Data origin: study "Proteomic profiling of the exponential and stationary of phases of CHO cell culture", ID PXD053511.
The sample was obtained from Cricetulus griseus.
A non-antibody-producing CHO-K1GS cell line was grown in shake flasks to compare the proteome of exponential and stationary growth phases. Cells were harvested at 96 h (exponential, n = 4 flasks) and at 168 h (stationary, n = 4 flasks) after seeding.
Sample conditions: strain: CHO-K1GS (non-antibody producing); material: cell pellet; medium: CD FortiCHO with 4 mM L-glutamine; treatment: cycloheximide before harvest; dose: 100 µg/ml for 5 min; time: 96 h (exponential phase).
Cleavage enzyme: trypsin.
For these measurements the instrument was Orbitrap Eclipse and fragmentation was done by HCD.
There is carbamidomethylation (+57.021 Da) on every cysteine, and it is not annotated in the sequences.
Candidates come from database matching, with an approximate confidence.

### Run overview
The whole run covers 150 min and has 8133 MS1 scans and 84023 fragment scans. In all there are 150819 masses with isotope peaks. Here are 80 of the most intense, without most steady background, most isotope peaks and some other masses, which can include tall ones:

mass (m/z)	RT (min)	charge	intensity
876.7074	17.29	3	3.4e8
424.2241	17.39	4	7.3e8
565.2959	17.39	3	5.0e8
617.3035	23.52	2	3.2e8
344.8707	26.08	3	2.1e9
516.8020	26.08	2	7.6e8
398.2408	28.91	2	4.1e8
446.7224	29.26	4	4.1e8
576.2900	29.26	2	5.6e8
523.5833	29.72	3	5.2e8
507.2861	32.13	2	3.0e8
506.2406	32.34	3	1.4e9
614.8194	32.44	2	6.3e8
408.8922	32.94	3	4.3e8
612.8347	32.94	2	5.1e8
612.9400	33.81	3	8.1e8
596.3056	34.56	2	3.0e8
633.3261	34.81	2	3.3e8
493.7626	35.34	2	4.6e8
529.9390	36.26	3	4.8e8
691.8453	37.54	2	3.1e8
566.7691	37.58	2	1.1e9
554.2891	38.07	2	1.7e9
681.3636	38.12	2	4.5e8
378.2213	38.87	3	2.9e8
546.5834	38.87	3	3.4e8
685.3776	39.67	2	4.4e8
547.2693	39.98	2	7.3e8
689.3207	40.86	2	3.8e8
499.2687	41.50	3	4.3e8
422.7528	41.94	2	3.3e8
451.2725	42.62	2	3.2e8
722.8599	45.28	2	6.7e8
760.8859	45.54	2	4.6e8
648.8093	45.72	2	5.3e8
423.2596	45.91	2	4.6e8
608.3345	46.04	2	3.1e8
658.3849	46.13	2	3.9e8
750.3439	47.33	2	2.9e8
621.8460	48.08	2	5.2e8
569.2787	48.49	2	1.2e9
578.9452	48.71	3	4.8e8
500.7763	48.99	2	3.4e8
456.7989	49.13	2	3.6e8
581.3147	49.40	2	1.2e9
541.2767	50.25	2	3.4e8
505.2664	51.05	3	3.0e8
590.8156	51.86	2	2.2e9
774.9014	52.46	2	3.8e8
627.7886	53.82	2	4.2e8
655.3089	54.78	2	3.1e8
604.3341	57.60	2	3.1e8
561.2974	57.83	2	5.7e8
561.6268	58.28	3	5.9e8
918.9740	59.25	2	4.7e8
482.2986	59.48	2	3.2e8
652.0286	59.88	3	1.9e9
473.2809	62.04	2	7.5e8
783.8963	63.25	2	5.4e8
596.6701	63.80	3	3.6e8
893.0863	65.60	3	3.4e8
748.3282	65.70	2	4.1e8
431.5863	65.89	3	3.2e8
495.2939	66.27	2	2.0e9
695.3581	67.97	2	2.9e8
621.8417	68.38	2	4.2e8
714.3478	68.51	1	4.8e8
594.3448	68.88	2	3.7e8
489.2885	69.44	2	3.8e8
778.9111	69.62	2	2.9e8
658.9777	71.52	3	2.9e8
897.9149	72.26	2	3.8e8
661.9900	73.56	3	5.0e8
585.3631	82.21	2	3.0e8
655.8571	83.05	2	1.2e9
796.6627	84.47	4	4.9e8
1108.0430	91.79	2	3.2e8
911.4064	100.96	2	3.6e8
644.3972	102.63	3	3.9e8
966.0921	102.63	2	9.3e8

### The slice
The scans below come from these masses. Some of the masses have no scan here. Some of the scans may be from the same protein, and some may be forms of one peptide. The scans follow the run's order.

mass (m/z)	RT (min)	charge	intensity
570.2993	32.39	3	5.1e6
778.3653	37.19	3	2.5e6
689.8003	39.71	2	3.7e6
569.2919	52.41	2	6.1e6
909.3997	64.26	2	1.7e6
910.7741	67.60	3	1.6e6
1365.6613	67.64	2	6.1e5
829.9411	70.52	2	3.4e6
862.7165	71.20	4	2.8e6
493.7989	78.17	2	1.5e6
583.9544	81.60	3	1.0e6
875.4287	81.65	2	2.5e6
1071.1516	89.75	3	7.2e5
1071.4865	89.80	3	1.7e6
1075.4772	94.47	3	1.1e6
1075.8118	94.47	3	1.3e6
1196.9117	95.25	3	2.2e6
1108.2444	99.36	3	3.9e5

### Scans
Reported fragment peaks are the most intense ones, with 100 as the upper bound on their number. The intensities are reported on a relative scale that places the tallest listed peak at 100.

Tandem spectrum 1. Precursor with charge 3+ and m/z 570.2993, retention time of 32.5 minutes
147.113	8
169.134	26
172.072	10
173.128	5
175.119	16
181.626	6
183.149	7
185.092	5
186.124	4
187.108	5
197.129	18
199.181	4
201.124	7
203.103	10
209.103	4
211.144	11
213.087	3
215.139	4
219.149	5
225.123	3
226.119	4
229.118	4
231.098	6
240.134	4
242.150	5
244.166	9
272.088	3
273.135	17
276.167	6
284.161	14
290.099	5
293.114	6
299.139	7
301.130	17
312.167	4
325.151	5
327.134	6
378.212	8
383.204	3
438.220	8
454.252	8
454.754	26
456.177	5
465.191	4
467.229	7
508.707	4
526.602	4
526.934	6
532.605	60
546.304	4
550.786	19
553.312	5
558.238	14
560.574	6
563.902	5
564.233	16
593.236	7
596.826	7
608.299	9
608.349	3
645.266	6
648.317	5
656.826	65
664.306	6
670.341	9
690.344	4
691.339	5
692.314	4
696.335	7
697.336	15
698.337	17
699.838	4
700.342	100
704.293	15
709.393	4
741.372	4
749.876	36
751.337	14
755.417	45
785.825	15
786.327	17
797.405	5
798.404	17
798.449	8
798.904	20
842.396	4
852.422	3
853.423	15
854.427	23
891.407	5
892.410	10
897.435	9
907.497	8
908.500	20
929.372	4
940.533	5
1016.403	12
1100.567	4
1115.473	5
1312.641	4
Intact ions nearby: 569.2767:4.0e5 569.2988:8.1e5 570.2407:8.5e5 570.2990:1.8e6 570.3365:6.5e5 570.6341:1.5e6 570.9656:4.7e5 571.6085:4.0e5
Best candidate: IPVSPDCGKPQQLNR (99%)
Source protein: a variant or close relative of 3-phosphoinositide-dependent protein kinase 1 (I79_017733, G3I2T9)
Identified fragments: 175.119 [y1] | 755.417 [y6] | 378.212 [y6++] | 940.533 [y8] | 1100.567 [y9] | 550.786 [y9++] | 608.299 [y10++] | 1312.641 [y11] | 656.826 [y11++] | 700.342 [y12++] | 467.229 [y12+++] | 749.876 [y13++] | 798.404 [y14++] | 532.605 [y14+++] | 211.144 [b2] | 648.317 [y11-NH3++] | 691.339 [y12-H2O++] | 183.149 [a2] | 284.161 [internal-PVS] | 558.238 [internal-PDCGK] | 798.904 [y14++ isotope]

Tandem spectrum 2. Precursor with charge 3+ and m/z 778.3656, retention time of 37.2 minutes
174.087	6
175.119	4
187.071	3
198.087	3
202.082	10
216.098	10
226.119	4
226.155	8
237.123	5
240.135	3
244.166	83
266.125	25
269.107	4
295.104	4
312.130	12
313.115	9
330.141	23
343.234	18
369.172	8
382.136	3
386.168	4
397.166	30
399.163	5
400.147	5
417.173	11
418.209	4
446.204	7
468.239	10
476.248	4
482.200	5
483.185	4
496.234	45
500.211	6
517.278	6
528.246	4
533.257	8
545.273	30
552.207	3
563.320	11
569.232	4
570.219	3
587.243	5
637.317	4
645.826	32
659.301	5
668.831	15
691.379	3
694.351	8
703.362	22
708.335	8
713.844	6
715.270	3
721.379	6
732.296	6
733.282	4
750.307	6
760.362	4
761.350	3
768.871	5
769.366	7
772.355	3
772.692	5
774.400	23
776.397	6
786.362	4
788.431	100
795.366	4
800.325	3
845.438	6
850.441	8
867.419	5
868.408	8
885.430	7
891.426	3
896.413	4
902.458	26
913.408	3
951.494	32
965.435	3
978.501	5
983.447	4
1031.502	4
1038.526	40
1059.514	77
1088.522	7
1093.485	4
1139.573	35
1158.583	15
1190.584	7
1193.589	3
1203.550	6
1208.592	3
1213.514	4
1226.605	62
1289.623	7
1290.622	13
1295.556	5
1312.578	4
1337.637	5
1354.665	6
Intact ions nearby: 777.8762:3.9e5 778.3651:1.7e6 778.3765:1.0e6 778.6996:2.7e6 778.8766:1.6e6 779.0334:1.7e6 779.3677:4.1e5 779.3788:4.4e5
Best candidate: QKEDVEGVGTSDGEGAAGLSSDPK (90%)
Source protein: Anaphase-promoting complex subunit CDC26 (Cdc26, G3HI04)
Identified fragments: 244.166 [y2] | 533.257 [y5] | 703.362 [y7] | 774.400 [y8] | 845.438 [y9] | 902.458 [y10] | 1031.502 [y11] | 1088.522 [y12] | 1203.550 [y13] | 786.362 [b7] | 885.430 [b8] | 226.155 [y2-H2O] | 965.435 [y21-H2O++] | 240.135 [b2-NH3] | 867.419 [b8-H2O] | 868.408 [b8-NH3] | 772.355 [prec-H2O+++] | 772.692 [prec-NH3+++]
Further peaks fit a co-eluting peptide: YTPSQQGVAFNSGAK/2 at m/z 777.88, with 476.248 [y5] | 694.351 [y7] | 850.441 [y9] | 978.501 [y10] | 1193.589 [y12]

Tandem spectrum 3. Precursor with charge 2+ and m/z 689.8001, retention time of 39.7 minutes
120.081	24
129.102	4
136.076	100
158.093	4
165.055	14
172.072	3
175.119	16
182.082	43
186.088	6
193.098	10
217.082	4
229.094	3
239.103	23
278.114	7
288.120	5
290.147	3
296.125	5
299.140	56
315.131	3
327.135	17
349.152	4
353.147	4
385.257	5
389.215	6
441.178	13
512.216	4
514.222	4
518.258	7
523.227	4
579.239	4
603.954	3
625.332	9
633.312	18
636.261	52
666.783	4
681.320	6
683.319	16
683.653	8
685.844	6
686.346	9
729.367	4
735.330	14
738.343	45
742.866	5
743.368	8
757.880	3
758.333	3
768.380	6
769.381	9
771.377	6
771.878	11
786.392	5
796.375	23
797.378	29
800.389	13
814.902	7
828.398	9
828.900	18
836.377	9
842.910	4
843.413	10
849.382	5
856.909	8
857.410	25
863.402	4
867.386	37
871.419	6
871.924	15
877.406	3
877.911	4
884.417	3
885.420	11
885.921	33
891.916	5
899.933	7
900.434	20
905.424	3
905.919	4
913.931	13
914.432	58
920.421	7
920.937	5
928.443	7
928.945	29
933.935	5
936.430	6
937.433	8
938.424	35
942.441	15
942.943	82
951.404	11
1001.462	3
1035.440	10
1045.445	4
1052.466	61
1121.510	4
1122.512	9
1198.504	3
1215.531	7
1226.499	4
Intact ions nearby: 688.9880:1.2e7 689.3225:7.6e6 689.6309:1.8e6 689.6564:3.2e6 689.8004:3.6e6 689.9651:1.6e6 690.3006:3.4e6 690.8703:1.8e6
Best candidate: YYNAEGYEVDR (99%)
Source protein: ATP-binding cassette sub-family B member 6 (Abcb6, A0A8C2MSI1)
Identified fragments: 175.119 [y1] | 290.147 [y2] | 389.215 [y3] | 518.258 [y4] | 681.320 [y5] | 738.343 [y6] | 867.386 [y7] | 938.424 [y8] | 1052.466 [y9] | 1215.531 [y10] | 327.135 [b2] | 441.178 [b3] | 512.216 [b4] | 158.093 [y1-NH3] | 849.382 [y7-H2O] | 920.421 [y8-H2O] | 1035.440 [y9-NH3] | 1198.504 [y10-NH3] | 299.140 [a2] | 315.131 [internal-NAE] | 349.152 [internal-YNA] | 136.076 [immonium Y]

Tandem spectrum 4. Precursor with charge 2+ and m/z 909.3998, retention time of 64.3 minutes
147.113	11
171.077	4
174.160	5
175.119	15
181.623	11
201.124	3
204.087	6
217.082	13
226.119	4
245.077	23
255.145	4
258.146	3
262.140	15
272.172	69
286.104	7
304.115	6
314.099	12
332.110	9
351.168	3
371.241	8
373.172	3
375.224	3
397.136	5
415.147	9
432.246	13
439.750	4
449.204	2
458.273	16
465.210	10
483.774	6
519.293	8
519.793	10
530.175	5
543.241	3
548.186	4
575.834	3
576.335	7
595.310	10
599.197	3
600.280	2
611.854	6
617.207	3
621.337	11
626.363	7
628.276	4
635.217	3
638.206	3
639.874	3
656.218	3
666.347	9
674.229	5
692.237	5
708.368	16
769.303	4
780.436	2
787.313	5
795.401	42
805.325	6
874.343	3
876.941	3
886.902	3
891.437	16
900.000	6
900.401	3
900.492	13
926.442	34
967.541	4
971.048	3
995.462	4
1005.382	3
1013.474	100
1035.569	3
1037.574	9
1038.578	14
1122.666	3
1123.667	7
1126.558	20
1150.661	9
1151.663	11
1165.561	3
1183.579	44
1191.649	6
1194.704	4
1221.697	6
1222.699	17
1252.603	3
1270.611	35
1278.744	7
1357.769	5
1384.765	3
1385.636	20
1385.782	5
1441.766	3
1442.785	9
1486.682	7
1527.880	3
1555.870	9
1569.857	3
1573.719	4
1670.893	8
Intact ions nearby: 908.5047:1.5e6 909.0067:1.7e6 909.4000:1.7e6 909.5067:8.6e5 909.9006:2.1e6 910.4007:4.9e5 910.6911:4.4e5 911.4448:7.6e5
Best candidate: DESTDSGLSMSSYSVPR (99%)
Source protein: Transcriptional coactivator YAP1 (Yap1, A0A9J7FXZ8)
Identified fragments: 175.119 [y1] | 272.172 [y2] | 371.241 [y3] | 458.273 [y4] | 621.337 [y5] | 708.368 [y6] | 795.401 [y7] | 926.442 [y8] | 1013.474 [y9] | 1126.558 [y10] | 1183.579 [y11] | 1270.611 [y12] | 1385.636 [y13] | 1486.682 [y14] | 1573.719 [y15] | 245.077 [b2] | 332.110 [b3] | 548.186 [b5] | 635.217 [b6] | 692.237 [b7] | 805.325 [b8] | 255.145 [y2-NH3] | 995.462 [y9-H2O] | 1165.561 [y11-H2O] | 1252.603 [y12-H2O] | 314.099 [b3-H2O] | 415.147 [b4-H2O] | 530.175 [b5-H2O] | 617.207 [b6-H2O] | 674.229 [b7-H2O] | 787.313 [b8-H2O] | 874.343 [b9-H2O] | 1005.382 [b10-H2O] | 217.082 [a2] | 304.115 [a3] | 900.401 [prec-H2O++] | 201.124 [internal-LS] | 258.146 [internal-SGL] | 373.172 [internal-DSGL]

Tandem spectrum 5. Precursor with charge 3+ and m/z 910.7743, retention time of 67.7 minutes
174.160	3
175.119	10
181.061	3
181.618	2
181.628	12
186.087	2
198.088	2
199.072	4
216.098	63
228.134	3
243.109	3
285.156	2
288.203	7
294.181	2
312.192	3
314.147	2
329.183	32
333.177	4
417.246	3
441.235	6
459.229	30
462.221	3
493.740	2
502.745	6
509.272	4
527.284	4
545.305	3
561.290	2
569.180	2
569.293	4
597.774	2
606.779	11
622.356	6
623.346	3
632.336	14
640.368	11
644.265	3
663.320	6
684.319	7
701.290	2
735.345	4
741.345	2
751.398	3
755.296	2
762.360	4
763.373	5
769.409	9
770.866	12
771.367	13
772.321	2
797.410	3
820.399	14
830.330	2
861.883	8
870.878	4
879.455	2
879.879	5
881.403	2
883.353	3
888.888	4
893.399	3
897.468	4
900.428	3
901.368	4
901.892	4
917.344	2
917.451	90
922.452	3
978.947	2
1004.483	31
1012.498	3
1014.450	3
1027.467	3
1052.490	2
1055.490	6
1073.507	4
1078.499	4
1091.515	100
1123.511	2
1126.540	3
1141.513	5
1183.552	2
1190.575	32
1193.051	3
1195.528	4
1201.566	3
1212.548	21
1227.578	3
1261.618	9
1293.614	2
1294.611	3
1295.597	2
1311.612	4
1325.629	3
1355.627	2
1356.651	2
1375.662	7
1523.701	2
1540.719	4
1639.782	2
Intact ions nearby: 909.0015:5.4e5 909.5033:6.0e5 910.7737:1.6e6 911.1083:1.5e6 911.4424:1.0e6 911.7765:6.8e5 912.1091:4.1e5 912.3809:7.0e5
Best candidate: SQLPTLEQDGGTQNAVSSPGMSQELR (99%)
Source protein: Transcriptional coactivator YAP1 (Yap1, A0A9J7FXZ8)
Identified fragments: 175.119 [y1] | 288.203 [y2] | 417.246 [y3] | 545.305 [y4] | 632.336 [y5] | 763.373 [y6] | 820.399 [y7] | 917.451 [y8] | 459.229 [y8++] | 1004.483 [y9] | 502.745 [y9++] | 1091.515 [y10] | 1190.575 [y11] | 1261.618 [y12] | 1375.662 [y13] | 1201.566 [y23++] | 216.098 [b2] | 329.183 [b3] | 527.284 [b5] | 640.368 [b6] | 769.409 [b7] | 897.468 [b8] | 1012.498 [b9] | 1126.540 [b11] | 1227.578 [b12] | 1540.719 [b15] | 1639.782 [b16] | 900.428 [y8-NH3] | 493.740 [y9-H2O++] | 1073.507 [y10-H2O] | 1193.051 [y23-NH3++] | 198.088 [b2-H2O] | 199.072 [b2-NH3] | 509.272 [b5-H2O] | 622.356 [b6-H2O] | 623.346 [b6-NH3] | 751.398 [b7-H2O] | 879.455 [b8-H2O] | 1052.490 [b10-NH3] | 1523.701 [b15-NH3] | 186.087 [internal-NA] | 243.109 [internal-QN] | 285.156 [internal-NAV] | 294.181 [internal-LPT-H2O] | 312.192 [internal-LPT] | 314.147 [internal-QNA] | 441.235 [internal-PTLE] | 569.293 [internal-PTLEQ] | 684.319 [internal-PTLEQD]

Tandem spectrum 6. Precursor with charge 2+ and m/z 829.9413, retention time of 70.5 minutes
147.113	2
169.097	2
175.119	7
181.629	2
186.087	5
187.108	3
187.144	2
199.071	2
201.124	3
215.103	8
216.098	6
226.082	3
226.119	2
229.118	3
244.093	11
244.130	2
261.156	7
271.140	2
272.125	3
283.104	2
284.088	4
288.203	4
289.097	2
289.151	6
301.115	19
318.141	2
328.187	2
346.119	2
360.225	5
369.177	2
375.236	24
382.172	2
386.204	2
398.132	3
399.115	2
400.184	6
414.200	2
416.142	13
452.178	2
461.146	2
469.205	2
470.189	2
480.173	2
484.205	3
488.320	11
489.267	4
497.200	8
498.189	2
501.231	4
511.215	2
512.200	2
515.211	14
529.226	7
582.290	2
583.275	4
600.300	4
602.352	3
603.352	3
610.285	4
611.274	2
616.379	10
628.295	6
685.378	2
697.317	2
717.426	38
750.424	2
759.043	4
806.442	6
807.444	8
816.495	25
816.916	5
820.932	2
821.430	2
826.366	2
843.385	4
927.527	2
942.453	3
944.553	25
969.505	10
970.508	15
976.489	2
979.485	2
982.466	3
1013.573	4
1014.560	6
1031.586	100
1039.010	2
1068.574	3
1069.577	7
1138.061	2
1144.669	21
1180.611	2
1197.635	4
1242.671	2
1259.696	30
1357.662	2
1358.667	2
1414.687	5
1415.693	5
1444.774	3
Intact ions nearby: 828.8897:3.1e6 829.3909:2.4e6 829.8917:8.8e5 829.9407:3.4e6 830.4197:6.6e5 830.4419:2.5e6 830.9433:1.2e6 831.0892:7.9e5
Best candidate: VDGQDISQVTQISLR (99%)
Source protein: ATP-binding cassette sub-family B member 6 (Abcb6, A0A8C2MSI1)
Identified fragments: 175.119 [y1] | 288.203 [y2] | 375.236 [y3] | 488.320 [y4] | 616.379 [y5] | 717.426 [y6] | 816.495 [y7] | 944.553 [y8] | 1031.586 [y9] | 1144.669 [y10] | 1259.696 [y11] | 1444.774 [y13] | 215.103 [b2] | 272.125 [b3] | 400.184 [b4] | 515.211 [b5] | 628.295 [b6] | 843.385 [b8] | 942.453 [b9] | 927.527 [y8-NH3] | 1013.573 [y9-H2O] | 1014.560 [y9-NH3] | 1242.671 [y11-NH3] | 685.378 [y12-H2O++] | 382.172 [b4-H2O] | 497.200 [b5-H2O] | 498.189 [b5-NH3] | 610.285 [b6-H2O] | 611.274 [b6-NH3] | 697.317 [b7-H2O] | 826.366 [b8-NH3] | 187.108 [a2] | 244.130 [a3] | 600.300 [a6] | 820.932 [prec-H2O++] | 821.430 [prec-NH3++] | 186.087 [internal-GQ] | 201.124 [internal-IS] | 216.098 [internal-SQ] | 229.118 [internal-DI] | 414.200 [internal-GQDI] | 416.142 [internal-DGQD]
Further peaks fit a co-eluting peptide: NEGCQVYGFLEVNK/2 at m/z 828.89, with 147.113 [y1] | 244.093 [b2] | 261.156 [y2] | 301.115 [b3] | 360.225 [y3] | 461.146 [b4] | 489.267 [y4] | 602.352 [y5] | 806.442 [y7] | 969.505 [y8] | 1068.574 [y9]

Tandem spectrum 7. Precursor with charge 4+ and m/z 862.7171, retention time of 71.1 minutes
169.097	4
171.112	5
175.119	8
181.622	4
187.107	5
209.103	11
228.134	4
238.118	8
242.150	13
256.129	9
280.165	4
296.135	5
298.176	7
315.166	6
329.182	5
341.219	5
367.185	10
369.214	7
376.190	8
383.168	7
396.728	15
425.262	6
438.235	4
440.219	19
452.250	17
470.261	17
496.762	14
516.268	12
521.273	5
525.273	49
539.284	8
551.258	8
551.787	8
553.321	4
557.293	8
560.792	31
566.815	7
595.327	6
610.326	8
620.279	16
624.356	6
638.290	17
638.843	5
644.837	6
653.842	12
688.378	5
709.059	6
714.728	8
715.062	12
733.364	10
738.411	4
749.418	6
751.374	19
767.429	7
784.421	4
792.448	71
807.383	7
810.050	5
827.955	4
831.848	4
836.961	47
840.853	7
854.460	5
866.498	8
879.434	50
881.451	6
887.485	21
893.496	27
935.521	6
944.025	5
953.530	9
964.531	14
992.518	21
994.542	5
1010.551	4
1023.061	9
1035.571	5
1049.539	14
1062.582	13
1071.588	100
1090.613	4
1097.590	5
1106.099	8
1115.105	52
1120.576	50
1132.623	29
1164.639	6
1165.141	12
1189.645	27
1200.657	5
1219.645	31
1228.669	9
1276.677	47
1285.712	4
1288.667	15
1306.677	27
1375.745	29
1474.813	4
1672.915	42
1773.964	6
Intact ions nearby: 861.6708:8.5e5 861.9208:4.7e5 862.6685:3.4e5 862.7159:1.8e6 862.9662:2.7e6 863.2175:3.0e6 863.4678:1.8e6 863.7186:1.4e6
Best candidate: AHSSPASLQLGAVSPGTLTPTVVSGPAATPAAQHLR (99%)
Source protein: Transcriptional coactivator YAP1 (Yap1, A0A9J7FXZ8)
Identified fragments: 175.119 [y1] | 425.262 [y3] | 553.321 [y4] | 624.356 [y5] | 792.448 [y7] | 396.728 [y7++] | 893.496 [y8] | 964.531 [y9] | 1035.571 [y10] | 1132.623 [y11] | 566.815 [y11++] | 1189.645 [y12] | 595.327 [y12++] | 1276.677 [y13] | 638.843 [y13++] | 1375.745 [y14] | 688.378 [y14++] | 1474.813 [y15] | 1672.915 [y17] | 836.961 [y17++] | 1773.964 [y18] | 887.485 [y18++] | 944.025 [y19++] | 994.542 [y20++] | 1023.061 [y21++] | 1071.588 [y22++] | 714.728 [y22+++] | 1115.105 [y23++] | 1164.639 [y24++] | 1228.669 [y26++] | 209.103 [b2] | 296.135 [b3] | 383.168 [b4] | 551.258 [b6] | 638.290 [b7] | 751.374 [b8] | 376.190 [b8++] | 879.434 [b9] | 440.219 [b9++] | 992.518 [b10] | 496.762 [b10++] | 1049.539 [b11] | 525.273 [b11++] | 1120.576 [b12] | 560.792 [b12++] | 1219.645 [b13] | 610.326 [b13++] | 1306.677 [b14] | 653.842 [b14++] | 827.955 [y17-H2O++] | 935.521 [y19-NH3++] | 1062.582 [y22-H2O++] | 1106.099 [y23-H2O++] | 620.279 [b7-H2O] | 733.364 [b8-H2O] | 367.185 [b8-H2O++] | 516.268 [b11-H2O++] | 551.787 [b12-H2O++] | 1288.667 [b14-H2O] | 644.837 [b14-H2O++] | 169.097 [internal-PA] | 171.112 [internal-LG] | 187.107 [internal-VS] | 228.134 [internal-GAV] | 238.118 [internal-SPA-H2O] | 242.150 [internal-LQ] | 256.129 [internal-SPA] | 280.165 [internal-PTV-H2O] | 298.176 [internal-PTV] | 315.166 [internal-GAVS] | 329.182 [internal-SLQ] | 341.219 [internal-LGAV] | 369.214 [internal-PASL] | 438.235 [internal-PAATP] | 470.261 [internal-PGTLT] | 715.062 [y22+++ isotope] | 1165.141 [y24++ isotope]

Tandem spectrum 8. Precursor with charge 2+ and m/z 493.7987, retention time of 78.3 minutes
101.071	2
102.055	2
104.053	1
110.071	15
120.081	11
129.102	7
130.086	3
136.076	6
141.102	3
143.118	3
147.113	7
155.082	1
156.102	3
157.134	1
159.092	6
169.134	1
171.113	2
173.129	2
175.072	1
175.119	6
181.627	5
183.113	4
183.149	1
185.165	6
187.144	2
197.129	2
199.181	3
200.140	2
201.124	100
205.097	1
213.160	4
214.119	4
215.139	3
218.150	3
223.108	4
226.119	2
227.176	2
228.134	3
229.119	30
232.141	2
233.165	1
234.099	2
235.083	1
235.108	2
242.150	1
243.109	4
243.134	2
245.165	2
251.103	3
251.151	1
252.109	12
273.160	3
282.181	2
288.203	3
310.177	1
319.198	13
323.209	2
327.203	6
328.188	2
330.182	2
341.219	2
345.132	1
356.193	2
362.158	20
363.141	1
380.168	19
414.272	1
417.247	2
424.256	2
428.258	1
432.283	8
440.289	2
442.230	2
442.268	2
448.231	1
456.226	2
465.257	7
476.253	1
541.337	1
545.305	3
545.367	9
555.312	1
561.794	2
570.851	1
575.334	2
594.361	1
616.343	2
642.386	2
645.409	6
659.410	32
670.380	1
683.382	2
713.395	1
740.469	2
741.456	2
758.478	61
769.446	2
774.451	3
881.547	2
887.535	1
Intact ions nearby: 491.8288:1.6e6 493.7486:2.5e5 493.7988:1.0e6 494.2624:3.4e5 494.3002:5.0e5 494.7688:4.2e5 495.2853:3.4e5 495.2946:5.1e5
Best candidate: DIVNLLTAK (99%)
Source protein: ATP-binding cassette sub-family B member 6 (Abcb6, A0A8C2MSI1)
Identified fragments: 147.113 [y1] | 218.150 [y2] | 319.198 [y3] | 432.283 [y4] | 545.367 [y5] | 659.410 [y6] | 758.478 [y7] | 229.119 [b2] | 328.188 [b3] | 442.230 [b4] | 555.312 [b5] | 769.446 [b7] | 129.102 [y1-H2O] | 130.086 [y1-NH3] | 200.140 [y2-H2O] | 414.272 [y4-H2O] | 642.386 [y6-NH3] | 740.469 [y7-H2O] | 741.456 [y7-NH3] | 310.177 [b3-H2O] | 201.124 [a2] | 185.165 [internal-IV-CO] | 187.144 [internal-LT-CO] | 197.129 [internal-LT-H2O] | 199.181 [internal-LL-CO] | 213.160 [internal-IV] | 214.119 [internal-VN] | 215.139 [internal-LT] | 227.176 [internal-LL] | 228.134 [internal-NL] | 327.203 [internal-IVN] | 341.219 [internal-NLL] | 440.289 [internal-IVNL] | 442.268 [internal-NLLT]

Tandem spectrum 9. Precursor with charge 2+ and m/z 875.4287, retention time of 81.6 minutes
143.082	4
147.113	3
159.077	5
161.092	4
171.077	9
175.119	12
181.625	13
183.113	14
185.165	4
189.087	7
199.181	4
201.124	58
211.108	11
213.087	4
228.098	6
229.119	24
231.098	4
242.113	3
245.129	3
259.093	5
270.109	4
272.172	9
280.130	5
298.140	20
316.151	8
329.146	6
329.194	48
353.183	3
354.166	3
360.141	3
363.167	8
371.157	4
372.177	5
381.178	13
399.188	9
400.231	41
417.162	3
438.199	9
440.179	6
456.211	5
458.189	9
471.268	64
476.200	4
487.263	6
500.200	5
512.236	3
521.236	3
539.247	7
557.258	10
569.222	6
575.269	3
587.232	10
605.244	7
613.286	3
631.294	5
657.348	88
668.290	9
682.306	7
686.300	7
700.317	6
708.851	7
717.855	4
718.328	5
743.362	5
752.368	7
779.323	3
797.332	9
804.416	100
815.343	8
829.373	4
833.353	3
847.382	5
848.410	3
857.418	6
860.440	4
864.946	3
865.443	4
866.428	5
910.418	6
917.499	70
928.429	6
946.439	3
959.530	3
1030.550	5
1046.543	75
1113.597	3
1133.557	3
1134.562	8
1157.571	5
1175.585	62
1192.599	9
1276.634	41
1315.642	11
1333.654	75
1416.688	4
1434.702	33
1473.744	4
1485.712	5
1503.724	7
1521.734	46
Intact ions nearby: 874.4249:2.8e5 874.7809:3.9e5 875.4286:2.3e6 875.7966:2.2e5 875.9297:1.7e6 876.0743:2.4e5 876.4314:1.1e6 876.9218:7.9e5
Best candidate: EVSTGTEELFWAAGPR (99%)
Source protein: ATP-binding cassette sub-family B member 6 (Abcb6, A0A8C2MSI1)
Identified fragments: 175.119 [y1] | 272.172 [y2] | 329.194 [y3] | 400.231 [y4] | 471.268 [y5] | 657.348 [y6] | 804.416 [y7] | 917.499 [y8] | 1046.543 [y9] | 1175.585 [y10] | 1276.634 [y11] | 1333.654 [y12] | 1434.702 [y13] | 717.855 [y13++] | 1521.734 [y14] | 229.119 [b2] | 316.151 [b3] | 575.269 [b6] | 833.353 [b8] | 946.439 [b9] | 1157.571 [y10-H2O] | 1315.642 [y12-H2O] | 1416.688 [y13-H2O] | 708.851 [y13-H2O++] | 1503.724 [y14-H2O] | 752.368 [y14-H2O++] | 211.108 [b2-H2O] | 298.140 [b3-H2O] | 399.188 [b4-H2O] | 456.211 [b5-H2O] | 557.258 [b6-H2O] | 686.300 [b7-H2O] | 815.343 [b8-H2O] | 928.429 [b9-H2O] | 201.124 [a2] | 866.428 [prec-H2O++] | 143.082 [internal-AA] | 159.077 [internal-TG] | 161.092 [internal-ST-CO] | 171.077 [internal-ST-H2O] | 189.087 [internal-ST] | 213.087 [internal-TE-H2O] | 231.098 [internal-TE] | 259.093 [internal-EE] | 354.166 [internal-EEL-H2O] | 360.141 [internal-TEE] | 372.177 [internal-EEL] | 417.162 [internal-GTEE]

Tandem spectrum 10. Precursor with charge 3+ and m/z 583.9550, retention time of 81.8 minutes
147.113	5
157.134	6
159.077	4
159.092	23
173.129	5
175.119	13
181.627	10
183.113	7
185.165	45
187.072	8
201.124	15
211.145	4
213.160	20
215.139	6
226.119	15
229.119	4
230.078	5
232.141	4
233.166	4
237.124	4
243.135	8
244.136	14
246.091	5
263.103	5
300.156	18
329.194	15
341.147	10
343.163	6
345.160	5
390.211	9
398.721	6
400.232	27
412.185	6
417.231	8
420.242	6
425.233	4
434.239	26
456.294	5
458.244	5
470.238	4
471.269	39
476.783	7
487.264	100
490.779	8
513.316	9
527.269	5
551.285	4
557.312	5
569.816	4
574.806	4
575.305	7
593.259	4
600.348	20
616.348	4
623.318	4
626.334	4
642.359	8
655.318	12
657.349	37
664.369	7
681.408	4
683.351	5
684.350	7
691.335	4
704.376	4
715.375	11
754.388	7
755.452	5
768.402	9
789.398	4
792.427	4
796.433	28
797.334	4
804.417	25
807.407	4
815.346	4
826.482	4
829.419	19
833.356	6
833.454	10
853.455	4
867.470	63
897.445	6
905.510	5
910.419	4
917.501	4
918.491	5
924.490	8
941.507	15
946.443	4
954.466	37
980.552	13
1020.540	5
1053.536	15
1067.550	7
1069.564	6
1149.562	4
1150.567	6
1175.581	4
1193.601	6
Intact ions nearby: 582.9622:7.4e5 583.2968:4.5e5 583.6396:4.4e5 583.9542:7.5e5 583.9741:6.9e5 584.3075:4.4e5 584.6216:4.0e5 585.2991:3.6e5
The same neutral mass as scan 9, at another charge and at about the same time. Shared peaks include that scan's y1, y3, y4, y5, y6, y7, y8 and y10.
Best candidate: EVSTGTEELFWAAGPR (99%)
Source protein: ATP-binding cassette sub-family B member 6 (Abcb6, A0A8C2MSI1)
Identified fragments: 175.119 [y1] | 329.194 [y3] | 400.232 [y4] | 471.269 [y5] | 657.349 [y6] | 804.417 [y7] | 917.501 [y8] | 1175.581 [y10] | 229.119 [b2] | 833.356 [b8] | 946.443 [b9] | 815.346 [b8-H2O] | 201.124 [a2] | 226.119 [internal-AGP] | 159.092 [immonium W]
Further peaks fit a co-eluting peptide: LVGGMVSYLNDLPSQR/3 at m/z 583.64, with 213.160 [b2] | 390.211 [y3] | 458.244 [b5] | 487.264 [y4] | 557.312 [b6] | 600.348 [y5] | 715.375 [y6] | 807.407 [b8] | 829.419 [y7] | 1149.562 [b11]

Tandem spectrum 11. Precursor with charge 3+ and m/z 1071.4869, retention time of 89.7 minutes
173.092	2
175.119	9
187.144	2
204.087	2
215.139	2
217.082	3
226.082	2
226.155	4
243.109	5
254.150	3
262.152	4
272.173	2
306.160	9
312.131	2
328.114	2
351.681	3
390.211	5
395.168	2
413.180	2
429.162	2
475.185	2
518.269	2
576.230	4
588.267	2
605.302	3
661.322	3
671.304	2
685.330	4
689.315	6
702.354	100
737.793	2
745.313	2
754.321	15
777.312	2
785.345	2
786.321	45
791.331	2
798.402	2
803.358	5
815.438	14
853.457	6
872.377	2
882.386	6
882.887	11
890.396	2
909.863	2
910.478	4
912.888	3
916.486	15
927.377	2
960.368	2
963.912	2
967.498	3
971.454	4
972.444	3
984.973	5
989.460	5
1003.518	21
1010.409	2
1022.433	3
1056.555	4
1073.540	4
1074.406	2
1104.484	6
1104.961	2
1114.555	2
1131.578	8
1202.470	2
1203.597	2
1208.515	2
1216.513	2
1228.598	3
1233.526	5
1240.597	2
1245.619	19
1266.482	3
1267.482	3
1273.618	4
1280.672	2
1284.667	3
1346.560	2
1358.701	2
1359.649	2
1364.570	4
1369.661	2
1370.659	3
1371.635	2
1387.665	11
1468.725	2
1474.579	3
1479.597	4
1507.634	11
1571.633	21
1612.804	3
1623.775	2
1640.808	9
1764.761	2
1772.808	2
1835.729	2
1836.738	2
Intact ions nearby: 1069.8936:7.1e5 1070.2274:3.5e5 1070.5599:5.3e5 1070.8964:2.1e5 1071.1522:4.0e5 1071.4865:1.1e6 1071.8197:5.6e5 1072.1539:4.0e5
Best candidate: TPDDFLNSVDEMDTGDTINQSTLPSQQSR via the M+1 peak (99%)
Source protein: Transcriptional coactivator YAP1 (Yap1, A0A9J7FXZ8)
Identified fragments: 175.119 [y1] | 262.152 [y2] | 390.211 [y3] | 518.269 [y4] | 605.302 [y5] | 702.354 [y6] | 351.681 [y6++] | 815.438 [y7] | 916.486 [y8] | 1003.518 [y9] | 1131.578 [y10] | 1245.619 [y11] | 1358.701 [y12] | 429.162 [b4] | 576.230 [b5] | 689.315 [b6] | 803.358 [b7] | 890.396 [b8] | 989.460 [b9] | 1104.484 [b10] | 1233.526 [b11] | 1364.570 [b12] | 1479.597 [b13] | 685.330 [y6-NH3] | 1114.555 [y10-NH3] | 1228.598 [y11-NH3] | 671.304 [b6-H2O] | 785.345 [b7-H2O] | 872.377 [b8-H2O] | 971.454 [b9-H2O] | 1216.513 [b11-NH3] | 1346.560 [b12-H2O] | 1835.729 [b17-H2O] | 661.322 [a6] | 187.144 [internal-TI-CO] | 215.139 [internal-TI] | 217.082 [internal-DT] | 243.109 [internal-NQ] | 328.114 [internal-PDD] | 475.185 [internal-PDDF] | 588.267 [internal-PDDFL] | 1836.738 [b17-H2O isotope]

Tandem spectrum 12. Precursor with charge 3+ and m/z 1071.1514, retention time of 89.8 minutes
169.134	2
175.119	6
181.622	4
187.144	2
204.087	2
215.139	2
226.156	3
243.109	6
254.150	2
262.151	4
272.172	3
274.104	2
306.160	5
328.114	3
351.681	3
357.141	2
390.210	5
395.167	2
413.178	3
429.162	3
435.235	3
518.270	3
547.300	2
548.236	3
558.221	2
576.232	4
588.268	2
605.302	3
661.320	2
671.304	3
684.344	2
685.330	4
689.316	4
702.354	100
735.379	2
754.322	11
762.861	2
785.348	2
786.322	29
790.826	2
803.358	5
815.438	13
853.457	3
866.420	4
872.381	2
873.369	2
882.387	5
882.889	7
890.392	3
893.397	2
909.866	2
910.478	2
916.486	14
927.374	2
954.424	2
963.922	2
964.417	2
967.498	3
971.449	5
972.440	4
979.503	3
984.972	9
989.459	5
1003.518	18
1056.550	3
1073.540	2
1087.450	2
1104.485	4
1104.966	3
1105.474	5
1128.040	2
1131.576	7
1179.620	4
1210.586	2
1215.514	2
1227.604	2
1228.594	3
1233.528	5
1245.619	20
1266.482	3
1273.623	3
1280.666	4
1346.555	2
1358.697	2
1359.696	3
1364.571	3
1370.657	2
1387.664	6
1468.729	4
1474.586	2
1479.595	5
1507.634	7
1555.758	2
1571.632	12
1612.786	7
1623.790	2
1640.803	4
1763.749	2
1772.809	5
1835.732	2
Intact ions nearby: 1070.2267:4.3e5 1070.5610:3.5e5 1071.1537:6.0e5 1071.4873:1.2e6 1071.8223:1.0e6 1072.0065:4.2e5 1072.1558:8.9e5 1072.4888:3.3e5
Best candidate: TPDDFLNSVDEMDTGDTINQSTLPSQQSR (99%)
Source protein: Transcriptional coactivator YAP1 (Yap1, A0A9J7FXZ8)
Identified fragments: 175.119 [y1] | 262.151 [y2] | 390.210 [y3] | 518.270 [y4] | 605.302 [y5] | 702.354 [y6] | 351.681 [y6++] | 815.438 [y7] | 916.486 [y8] | 1003.518 [y9] | 1131.576 [y10] | 1245.619 [y11] | 1358.697 [y12] | 429.162 [b4] | 576.232 [b5] | 689.316 [b6] | 803.358 [b7] | 890.392 [b8] | 989.459 [b9] | 1104.485 [b10] | 1233.528 [b11] | 1364.571 [b12] | 1479.595 [b13] | 684.344 [y6-H2O] | 685.330 [y6-NH3] | 1227.604 [y11-H2O] | 1228.594 [y11-NH3] | 558.221 [b5-H2O] | 671.304 [b6-H2O] | 785.348 [b7-H2O] | 872.381 [b8-H2O] | 873.369 [b8-NH3] | 971.449 [b9-H2O] | 972.440 [b9-NH3] | 1087.450 [b10-NH3] | 1215.514 [b11-H2O] | 1346.555 [b12-H2O] | 1835.732 [b17-H2O] | 548.236 [a5] | 661.320 [a6] | 187.144 [internal-TI-CO] | 215.139 [internal-TI] | 243.109 [internal-NQ] | 274.104 [internal-DTG] | 328.114 [internal-PDD] | 588.268 [internal-PDDFL] | 1359.696 [y12 isotope]

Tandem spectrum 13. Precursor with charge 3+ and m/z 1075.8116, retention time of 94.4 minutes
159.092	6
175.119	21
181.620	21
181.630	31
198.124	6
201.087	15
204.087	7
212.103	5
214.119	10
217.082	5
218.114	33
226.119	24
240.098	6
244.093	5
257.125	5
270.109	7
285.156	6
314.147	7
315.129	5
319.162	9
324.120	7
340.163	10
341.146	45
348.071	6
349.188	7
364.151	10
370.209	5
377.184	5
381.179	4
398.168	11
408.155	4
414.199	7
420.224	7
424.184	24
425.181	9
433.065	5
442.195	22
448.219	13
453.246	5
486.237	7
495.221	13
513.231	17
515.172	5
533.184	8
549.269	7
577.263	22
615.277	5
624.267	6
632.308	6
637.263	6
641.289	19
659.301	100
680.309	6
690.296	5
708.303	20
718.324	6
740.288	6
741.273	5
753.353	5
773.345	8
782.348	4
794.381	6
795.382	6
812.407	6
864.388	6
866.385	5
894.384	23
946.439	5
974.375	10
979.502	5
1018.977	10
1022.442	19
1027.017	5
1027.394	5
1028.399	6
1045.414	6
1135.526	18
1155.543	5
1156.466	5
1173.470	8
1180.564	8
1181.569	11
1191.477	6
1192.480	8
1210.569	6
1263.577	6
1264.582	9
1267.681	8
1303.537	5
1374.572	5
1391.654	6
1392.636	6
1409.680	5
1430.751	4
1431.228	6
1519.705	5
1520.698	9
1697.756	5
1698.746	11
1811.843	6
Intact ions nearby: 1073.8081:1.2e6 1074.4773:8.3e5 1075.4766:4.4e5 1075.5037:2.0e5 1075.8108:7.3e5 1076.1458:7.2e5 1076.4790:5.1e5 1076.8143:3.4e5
Best candidate: GGVYAEMWQLQQQGQETVSEDSNPQDTAQ via the M+1 peak (99%)
Source protein: ATP-binding cassette sub-family B member 6 (Abcb6, A0A8C2MSI1)
Identified fragments: 218.114 [y2] | 319.162 [y3] | 659.301 [y6] | 773.345 [y7] | 1191.477 [y11] | 214.119 [b3] | 377.184 [b4] | 448.219 [b5] | 577.263 [b6] | 708.303 [b7] | 894.384 [b8] | 1022.442 [b9] | 1135.526 [b10] | 1263.577 [b11] | 1391.654 [b12] | 1519.705 [b13] | 201.087 [y2-NH3] | 641.289 [y6-H2O] | 1173.470 [y11-H2O] | 1374.572 [y13-NH3] | 690.296 [b7-H2O] | 349.188 [a4] | 420.224 [a5] | 549.269 [a6] | 680.309 [a7] | 866.385 [a8] | 314.147 [internal-QQG] | 315.129 [internal-GQE] | 340.163 [internal-NPQ] | 341.146 [internal-PQD] | 364.151 [internal-YAE] | 370.209 [internal-QLQ] | 442.195 [internal-PQDT] | 513.231 [internal-PQDTA] | 159.092 [immonium W] | 1192.480 [y11 isotope] | 1264.582 [b11 isotope] | 1520.698 [b13 isotope]

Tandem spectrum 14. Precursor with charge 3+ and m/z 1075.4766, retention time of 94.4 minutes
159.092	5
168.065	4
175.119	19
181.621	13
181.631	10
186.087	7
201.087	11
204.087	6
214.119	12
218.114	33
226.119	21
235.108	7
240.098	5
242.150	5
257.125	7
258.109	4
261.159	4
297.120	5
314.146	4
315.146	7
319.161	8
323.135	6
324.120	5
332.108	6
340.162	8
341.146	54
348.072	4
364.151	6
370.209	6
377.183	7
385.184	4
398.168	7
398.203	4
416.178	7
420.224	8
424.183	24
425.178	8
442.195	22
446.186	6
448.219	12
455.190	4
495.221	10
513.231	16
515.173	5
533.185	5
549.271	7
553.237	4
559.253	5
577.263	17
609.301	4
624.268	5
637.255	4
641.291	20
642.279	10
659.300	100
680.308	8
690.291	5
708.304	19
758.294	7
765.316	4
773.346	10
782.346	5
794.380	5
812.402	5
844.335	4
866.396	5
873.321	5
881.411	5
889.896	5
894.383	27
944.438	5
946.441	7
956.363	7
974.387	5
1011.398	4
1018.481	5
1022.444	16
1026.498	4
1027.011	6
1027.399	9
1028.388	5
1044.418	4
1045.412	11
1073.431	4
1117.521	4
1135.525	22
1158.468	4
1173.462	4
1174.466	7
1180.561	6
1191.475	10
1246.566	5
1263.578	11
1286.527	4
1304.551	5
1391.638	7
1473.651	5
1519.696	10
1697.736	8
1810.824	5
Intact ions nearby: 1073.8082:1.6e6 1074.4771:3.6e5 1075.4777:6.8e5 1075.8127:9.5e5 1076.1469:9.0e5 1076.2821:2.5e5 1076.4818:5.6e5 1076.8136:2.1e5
Best candidate: GGVYAEMWQLQQQGQETVSEDSNPQDTAQ (99%)
Source protein: ATP-binding cassette sub-family B member 6 (Abcb6, A0A8C2MSI1)
Identified fragments: 218.114 [y2] | 319.161 [y3] | 659.300 [y6] | 773.346 [y7] | 1191.475 [y11] | 214.119 [b3] | 377.183 [b4] | 448.219 [b5] | 577.263 [b6] | 708.304 [b7] | 894.383 [b8] | 1022.444 [b9] | 1135.525 [b10] | 1263.578 [b11] | 1391.638 [b12] | 1519.696 [b13] | 201.087 [y2-NH3] | 416.178 [y4-H2O] | 641.291 [y6-H2O] | 642.279 [y6-NH3] | 1173.462 [y11-H2O] | 559.253 [b6-H2O] | 690.291 [b7-H2O] | 1117.521 [b10-H2O] | 1246.566 [b11-NH3] | 420.224 [a5] | 549.271 [a6] | 680.308 [a7] | 186.087 [internal-QG] | 226.119 [internal-PQ] | 235.108 [internal-YA] | 240.098 [internal-QE-H2O] | 242.150 [internal-QL] | 257.125 [internal-QQ] | 258.109 [internal-QE] | 314.146 [internal-QQG] | 315.146 [internal-WQ] | 332.108 [internal-SED] | 340.162 [internal-NPQ] | 341.146 [internal-PQD] | 364.151 [internal-YAE] | 370.209 [internal-QLQ] | 385.184 [internal-QQQ] | 442.195 [internal-PQDT] | 446.186 [internal-MWQ] | 455.190 [internal-NPQD] | 513.231 [internal-PQDTA] | 159.092 [immonium W]

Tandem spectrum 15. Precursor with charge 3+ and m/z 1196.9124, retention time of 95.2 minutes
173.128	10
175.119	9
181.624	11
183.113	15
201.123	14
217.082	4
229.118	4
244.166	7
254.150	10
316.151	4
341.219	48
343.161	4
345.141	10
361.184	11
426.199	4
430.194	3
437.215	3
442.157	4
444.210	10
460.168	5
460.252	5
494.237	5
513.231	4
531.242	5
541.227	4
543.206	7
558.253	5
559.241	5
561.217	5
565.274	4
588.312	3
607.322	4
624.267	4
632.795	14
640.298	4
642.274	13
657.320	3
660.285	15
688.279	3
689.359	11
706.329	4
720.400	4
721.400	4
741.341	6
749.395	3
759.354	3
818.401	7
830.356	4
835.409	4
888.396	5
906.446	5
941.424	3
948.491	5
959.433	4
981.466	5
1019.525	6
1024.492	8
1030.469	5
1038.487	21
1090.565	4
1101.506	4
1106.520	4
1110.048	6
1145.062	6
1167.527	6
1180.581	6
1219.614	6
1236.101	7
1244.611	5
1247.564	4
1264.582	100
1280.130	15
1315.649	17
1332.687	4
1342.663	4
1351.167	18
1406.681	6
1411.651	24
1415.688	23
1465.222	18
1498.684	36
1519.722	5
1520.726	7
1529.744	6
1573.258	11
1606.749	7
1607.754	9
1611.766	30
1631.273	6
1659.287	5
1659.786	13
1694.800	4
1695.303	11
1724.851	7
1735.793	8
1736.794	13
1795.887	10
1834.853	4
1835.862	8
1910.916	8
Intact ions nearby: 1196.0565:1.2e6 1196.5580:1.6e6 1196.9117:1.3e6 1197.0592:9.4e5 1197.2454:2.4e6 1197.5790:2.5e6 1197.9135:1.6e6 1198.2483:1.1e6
Best candidate: VTAGDSEVEAAAQAAGIHDAILSFPEGYETQVGER (99%)
Source protein: ATP-binding cassette sub-family B member 6 (Abcb6, A0A8C2MSI1)
Identified fragments: 175.119 [y1] | 361.184 [y3] | 460.252 [y4] | 588.312 [y5] | 689.359 [y6] | 818.401 [y7] | 981.466 [y8] | 1038.487 [y9] | 1167.527 [y10] | 1264.582 [y11] | 632.795 [y11++] | 1411.651 [y12] | 706.329 [y12++] | 1498.684 [y13] | 1611.766 [y14] | 1724.851 [y15] | 1795.887 [y16] | 1910.916 [y17] | 1024.492 [y18++] | 1145.062 [y21++] | 1180.581 [y22++] | 1244.611 [y23++] | 1280.130 [y24++] | 1315.649 [y25++] | 1351.167 [y26++] | 1415.688 [y27++] | 1465.222 [y28++] | 1529.744 [y29++] | 1573.258 [y30++] | 1659.287 [y32++] | 1106.520 [y32+++] | 1694.800 [y33++] | 201.123 [b2] | 444.210 [b5] | 531.242 [b6] | 660.285 [b7] | 759.354 [b8] | 888.396 [b9] | 959.433 [b10] | 1030.469 [b11] | 1101.506 [b12] | 1247.564 [y11-NH3] | 1236.101 [y23-NH3++] | 1342.663 [y26-NH3++] | 1406.681 [y27-H2O++] | 1520.726 [y29-H2O++] | 183.113 [b2-H2O] | 254.150 [b3-H2O] | 426.199 [b5-H2O] | 513.231 [b6-H2O] | 642.274 [b7-H2O] | 741.341 [b8-H2O] | 941.424 [b10-H2O] | 173.128 [a2] | 244.166 [a3] | 217.082 [internal-SE] | 229.118 [internal-EV] | 316.151 [internal-SEV] | 343.161 [internal-EAAA] | 345.141 [internal-TAGD] | 437.215 [internal-IHDA] | 1659.786 [y32++ isotope] | 1695.303 [y33++ isotope]

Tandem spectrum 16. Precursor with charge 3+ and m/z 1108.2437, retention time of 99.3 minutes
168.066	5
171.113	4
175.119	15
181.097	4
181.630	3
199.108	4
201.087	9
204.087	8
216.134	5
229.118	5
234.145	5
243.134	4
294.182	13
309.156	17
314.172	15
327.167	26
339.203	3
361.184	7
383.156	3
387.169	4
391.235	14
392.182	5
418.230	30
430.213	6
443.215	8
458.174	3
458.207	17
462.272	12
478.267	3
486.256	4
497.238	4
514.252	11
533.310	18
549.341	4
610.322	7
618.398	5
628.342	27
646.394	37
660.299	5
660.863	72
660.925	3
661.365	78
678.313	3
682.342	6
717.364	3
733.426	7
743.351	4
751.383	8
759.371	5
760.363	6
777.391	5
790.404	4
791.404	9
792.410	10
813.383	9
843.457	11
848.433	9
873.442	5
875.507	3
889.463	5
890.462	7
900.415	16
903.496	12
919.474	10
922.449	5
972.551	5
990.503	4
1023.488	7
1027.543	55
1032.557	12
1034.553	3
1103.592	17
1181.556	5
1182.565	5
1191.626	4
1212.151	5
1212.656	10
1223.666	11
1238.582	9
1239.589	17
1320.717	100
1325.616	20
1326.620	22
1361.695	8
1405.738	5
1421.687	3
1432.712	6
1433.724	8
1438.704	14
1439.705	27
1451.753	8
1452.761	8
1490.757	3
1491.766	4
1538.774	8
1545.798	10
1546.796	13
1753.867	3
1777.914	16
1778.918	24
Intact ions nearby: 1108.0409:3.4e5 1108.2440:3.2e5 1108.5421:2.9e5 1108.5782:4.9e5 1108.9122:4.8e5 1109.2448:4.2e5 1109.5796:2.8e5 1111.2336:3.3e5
Best candidate: no confident match
A peptide near this m/z would explain some peaks: DLYANTVLSGGTTMYPGIADR/2 at m/z 1108.04, with 175.119 [y1] | 229.118 [b2] | 361.184 [y3] | 392.182 [b3] | 628.342 [y6] | 678.313 [b6] | 791.404 [y7] | 890.462 [b8] | 922.449 [y8] | 1023.488 [y9] | 1181.556 [y11] | 1238.582 [y12] | 1325.616 [y13] | 1438.704 [y14]

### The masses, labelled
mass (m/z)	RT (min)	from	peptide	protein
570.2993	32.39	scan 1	IPVSPDCGKPQQLNR	a variant or close relative of 3-phosphoinositide-dependent protein kinase 1 (G3I2T9)
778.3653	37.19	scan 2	QKEDVEGVGTSDGEGAAGLSSDPK	Cdc26
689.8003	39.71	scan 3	YYNAEGYEVDR	Abcb6
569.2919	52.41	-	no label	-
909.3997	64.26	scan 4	DESTDSGLSMSSYSVPR	Yap1
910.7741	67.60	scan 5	SQLPTLEQDGGTQNAVSSPGMSQELR	Yap1
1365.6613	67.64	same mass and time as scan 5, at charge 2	SQLPTLEQDGGTQNAVSSPGMSQELR	Yap1
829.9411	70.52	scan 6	VDGQDISQVTQISLR	Abcb6
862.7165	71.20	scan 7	AHSSPASLQLGAVSPGTLTPTVVSGPAATPAAQHLR	Yap1
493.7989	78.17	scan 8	DIVNLLTAK	Abcb6
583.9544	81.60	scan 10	EVSTGTEELFWAAGPR	Abcb6
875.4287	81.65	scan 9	EVSTGTEELFWAAGPR	Abcb6
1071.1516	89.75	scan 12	TPDDFLNSVDEMDTGDTINQSTLPSQQSR	Yap1
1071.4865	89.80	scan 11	TPDDFLNSVDEMDTGDTINQSTLPSQQSR via the M+1 peak	Yap1
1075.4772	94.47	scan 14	GGVYAEMWQLQQQGQETVSEDSNPQDTAQ	Abcb6
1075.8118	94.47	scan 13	GGVYAEMWQLQQQGQETVSEDSNPQDTAQ via the M+1 peak	Abcb6
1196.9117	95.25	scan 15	VTAGDSEVEAAAQAAGIHDAILSFPEGYETQVGER	Abcb6
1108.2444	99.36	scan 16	no label	-

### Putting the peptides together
- Scans 3, 6, 8, 9, 10, 13, 14 and 15: 6 peptides of ATP-binding cassette sub-family B member 6 (Abcb6, A0A8C2MSI1). These scans cover residues 54-69, 288-296, 465-475, 649-663, 689-723 and 815-843 of its 843 residues.
- Scans 4, 5, 7, 11 and 12: 4 peptides of Transcriptional coactivator YAP1 (Yap1, A0A9J7FXZ8). These scans cover residues 112-147, 340-365 and 385-430 of its 494 residues.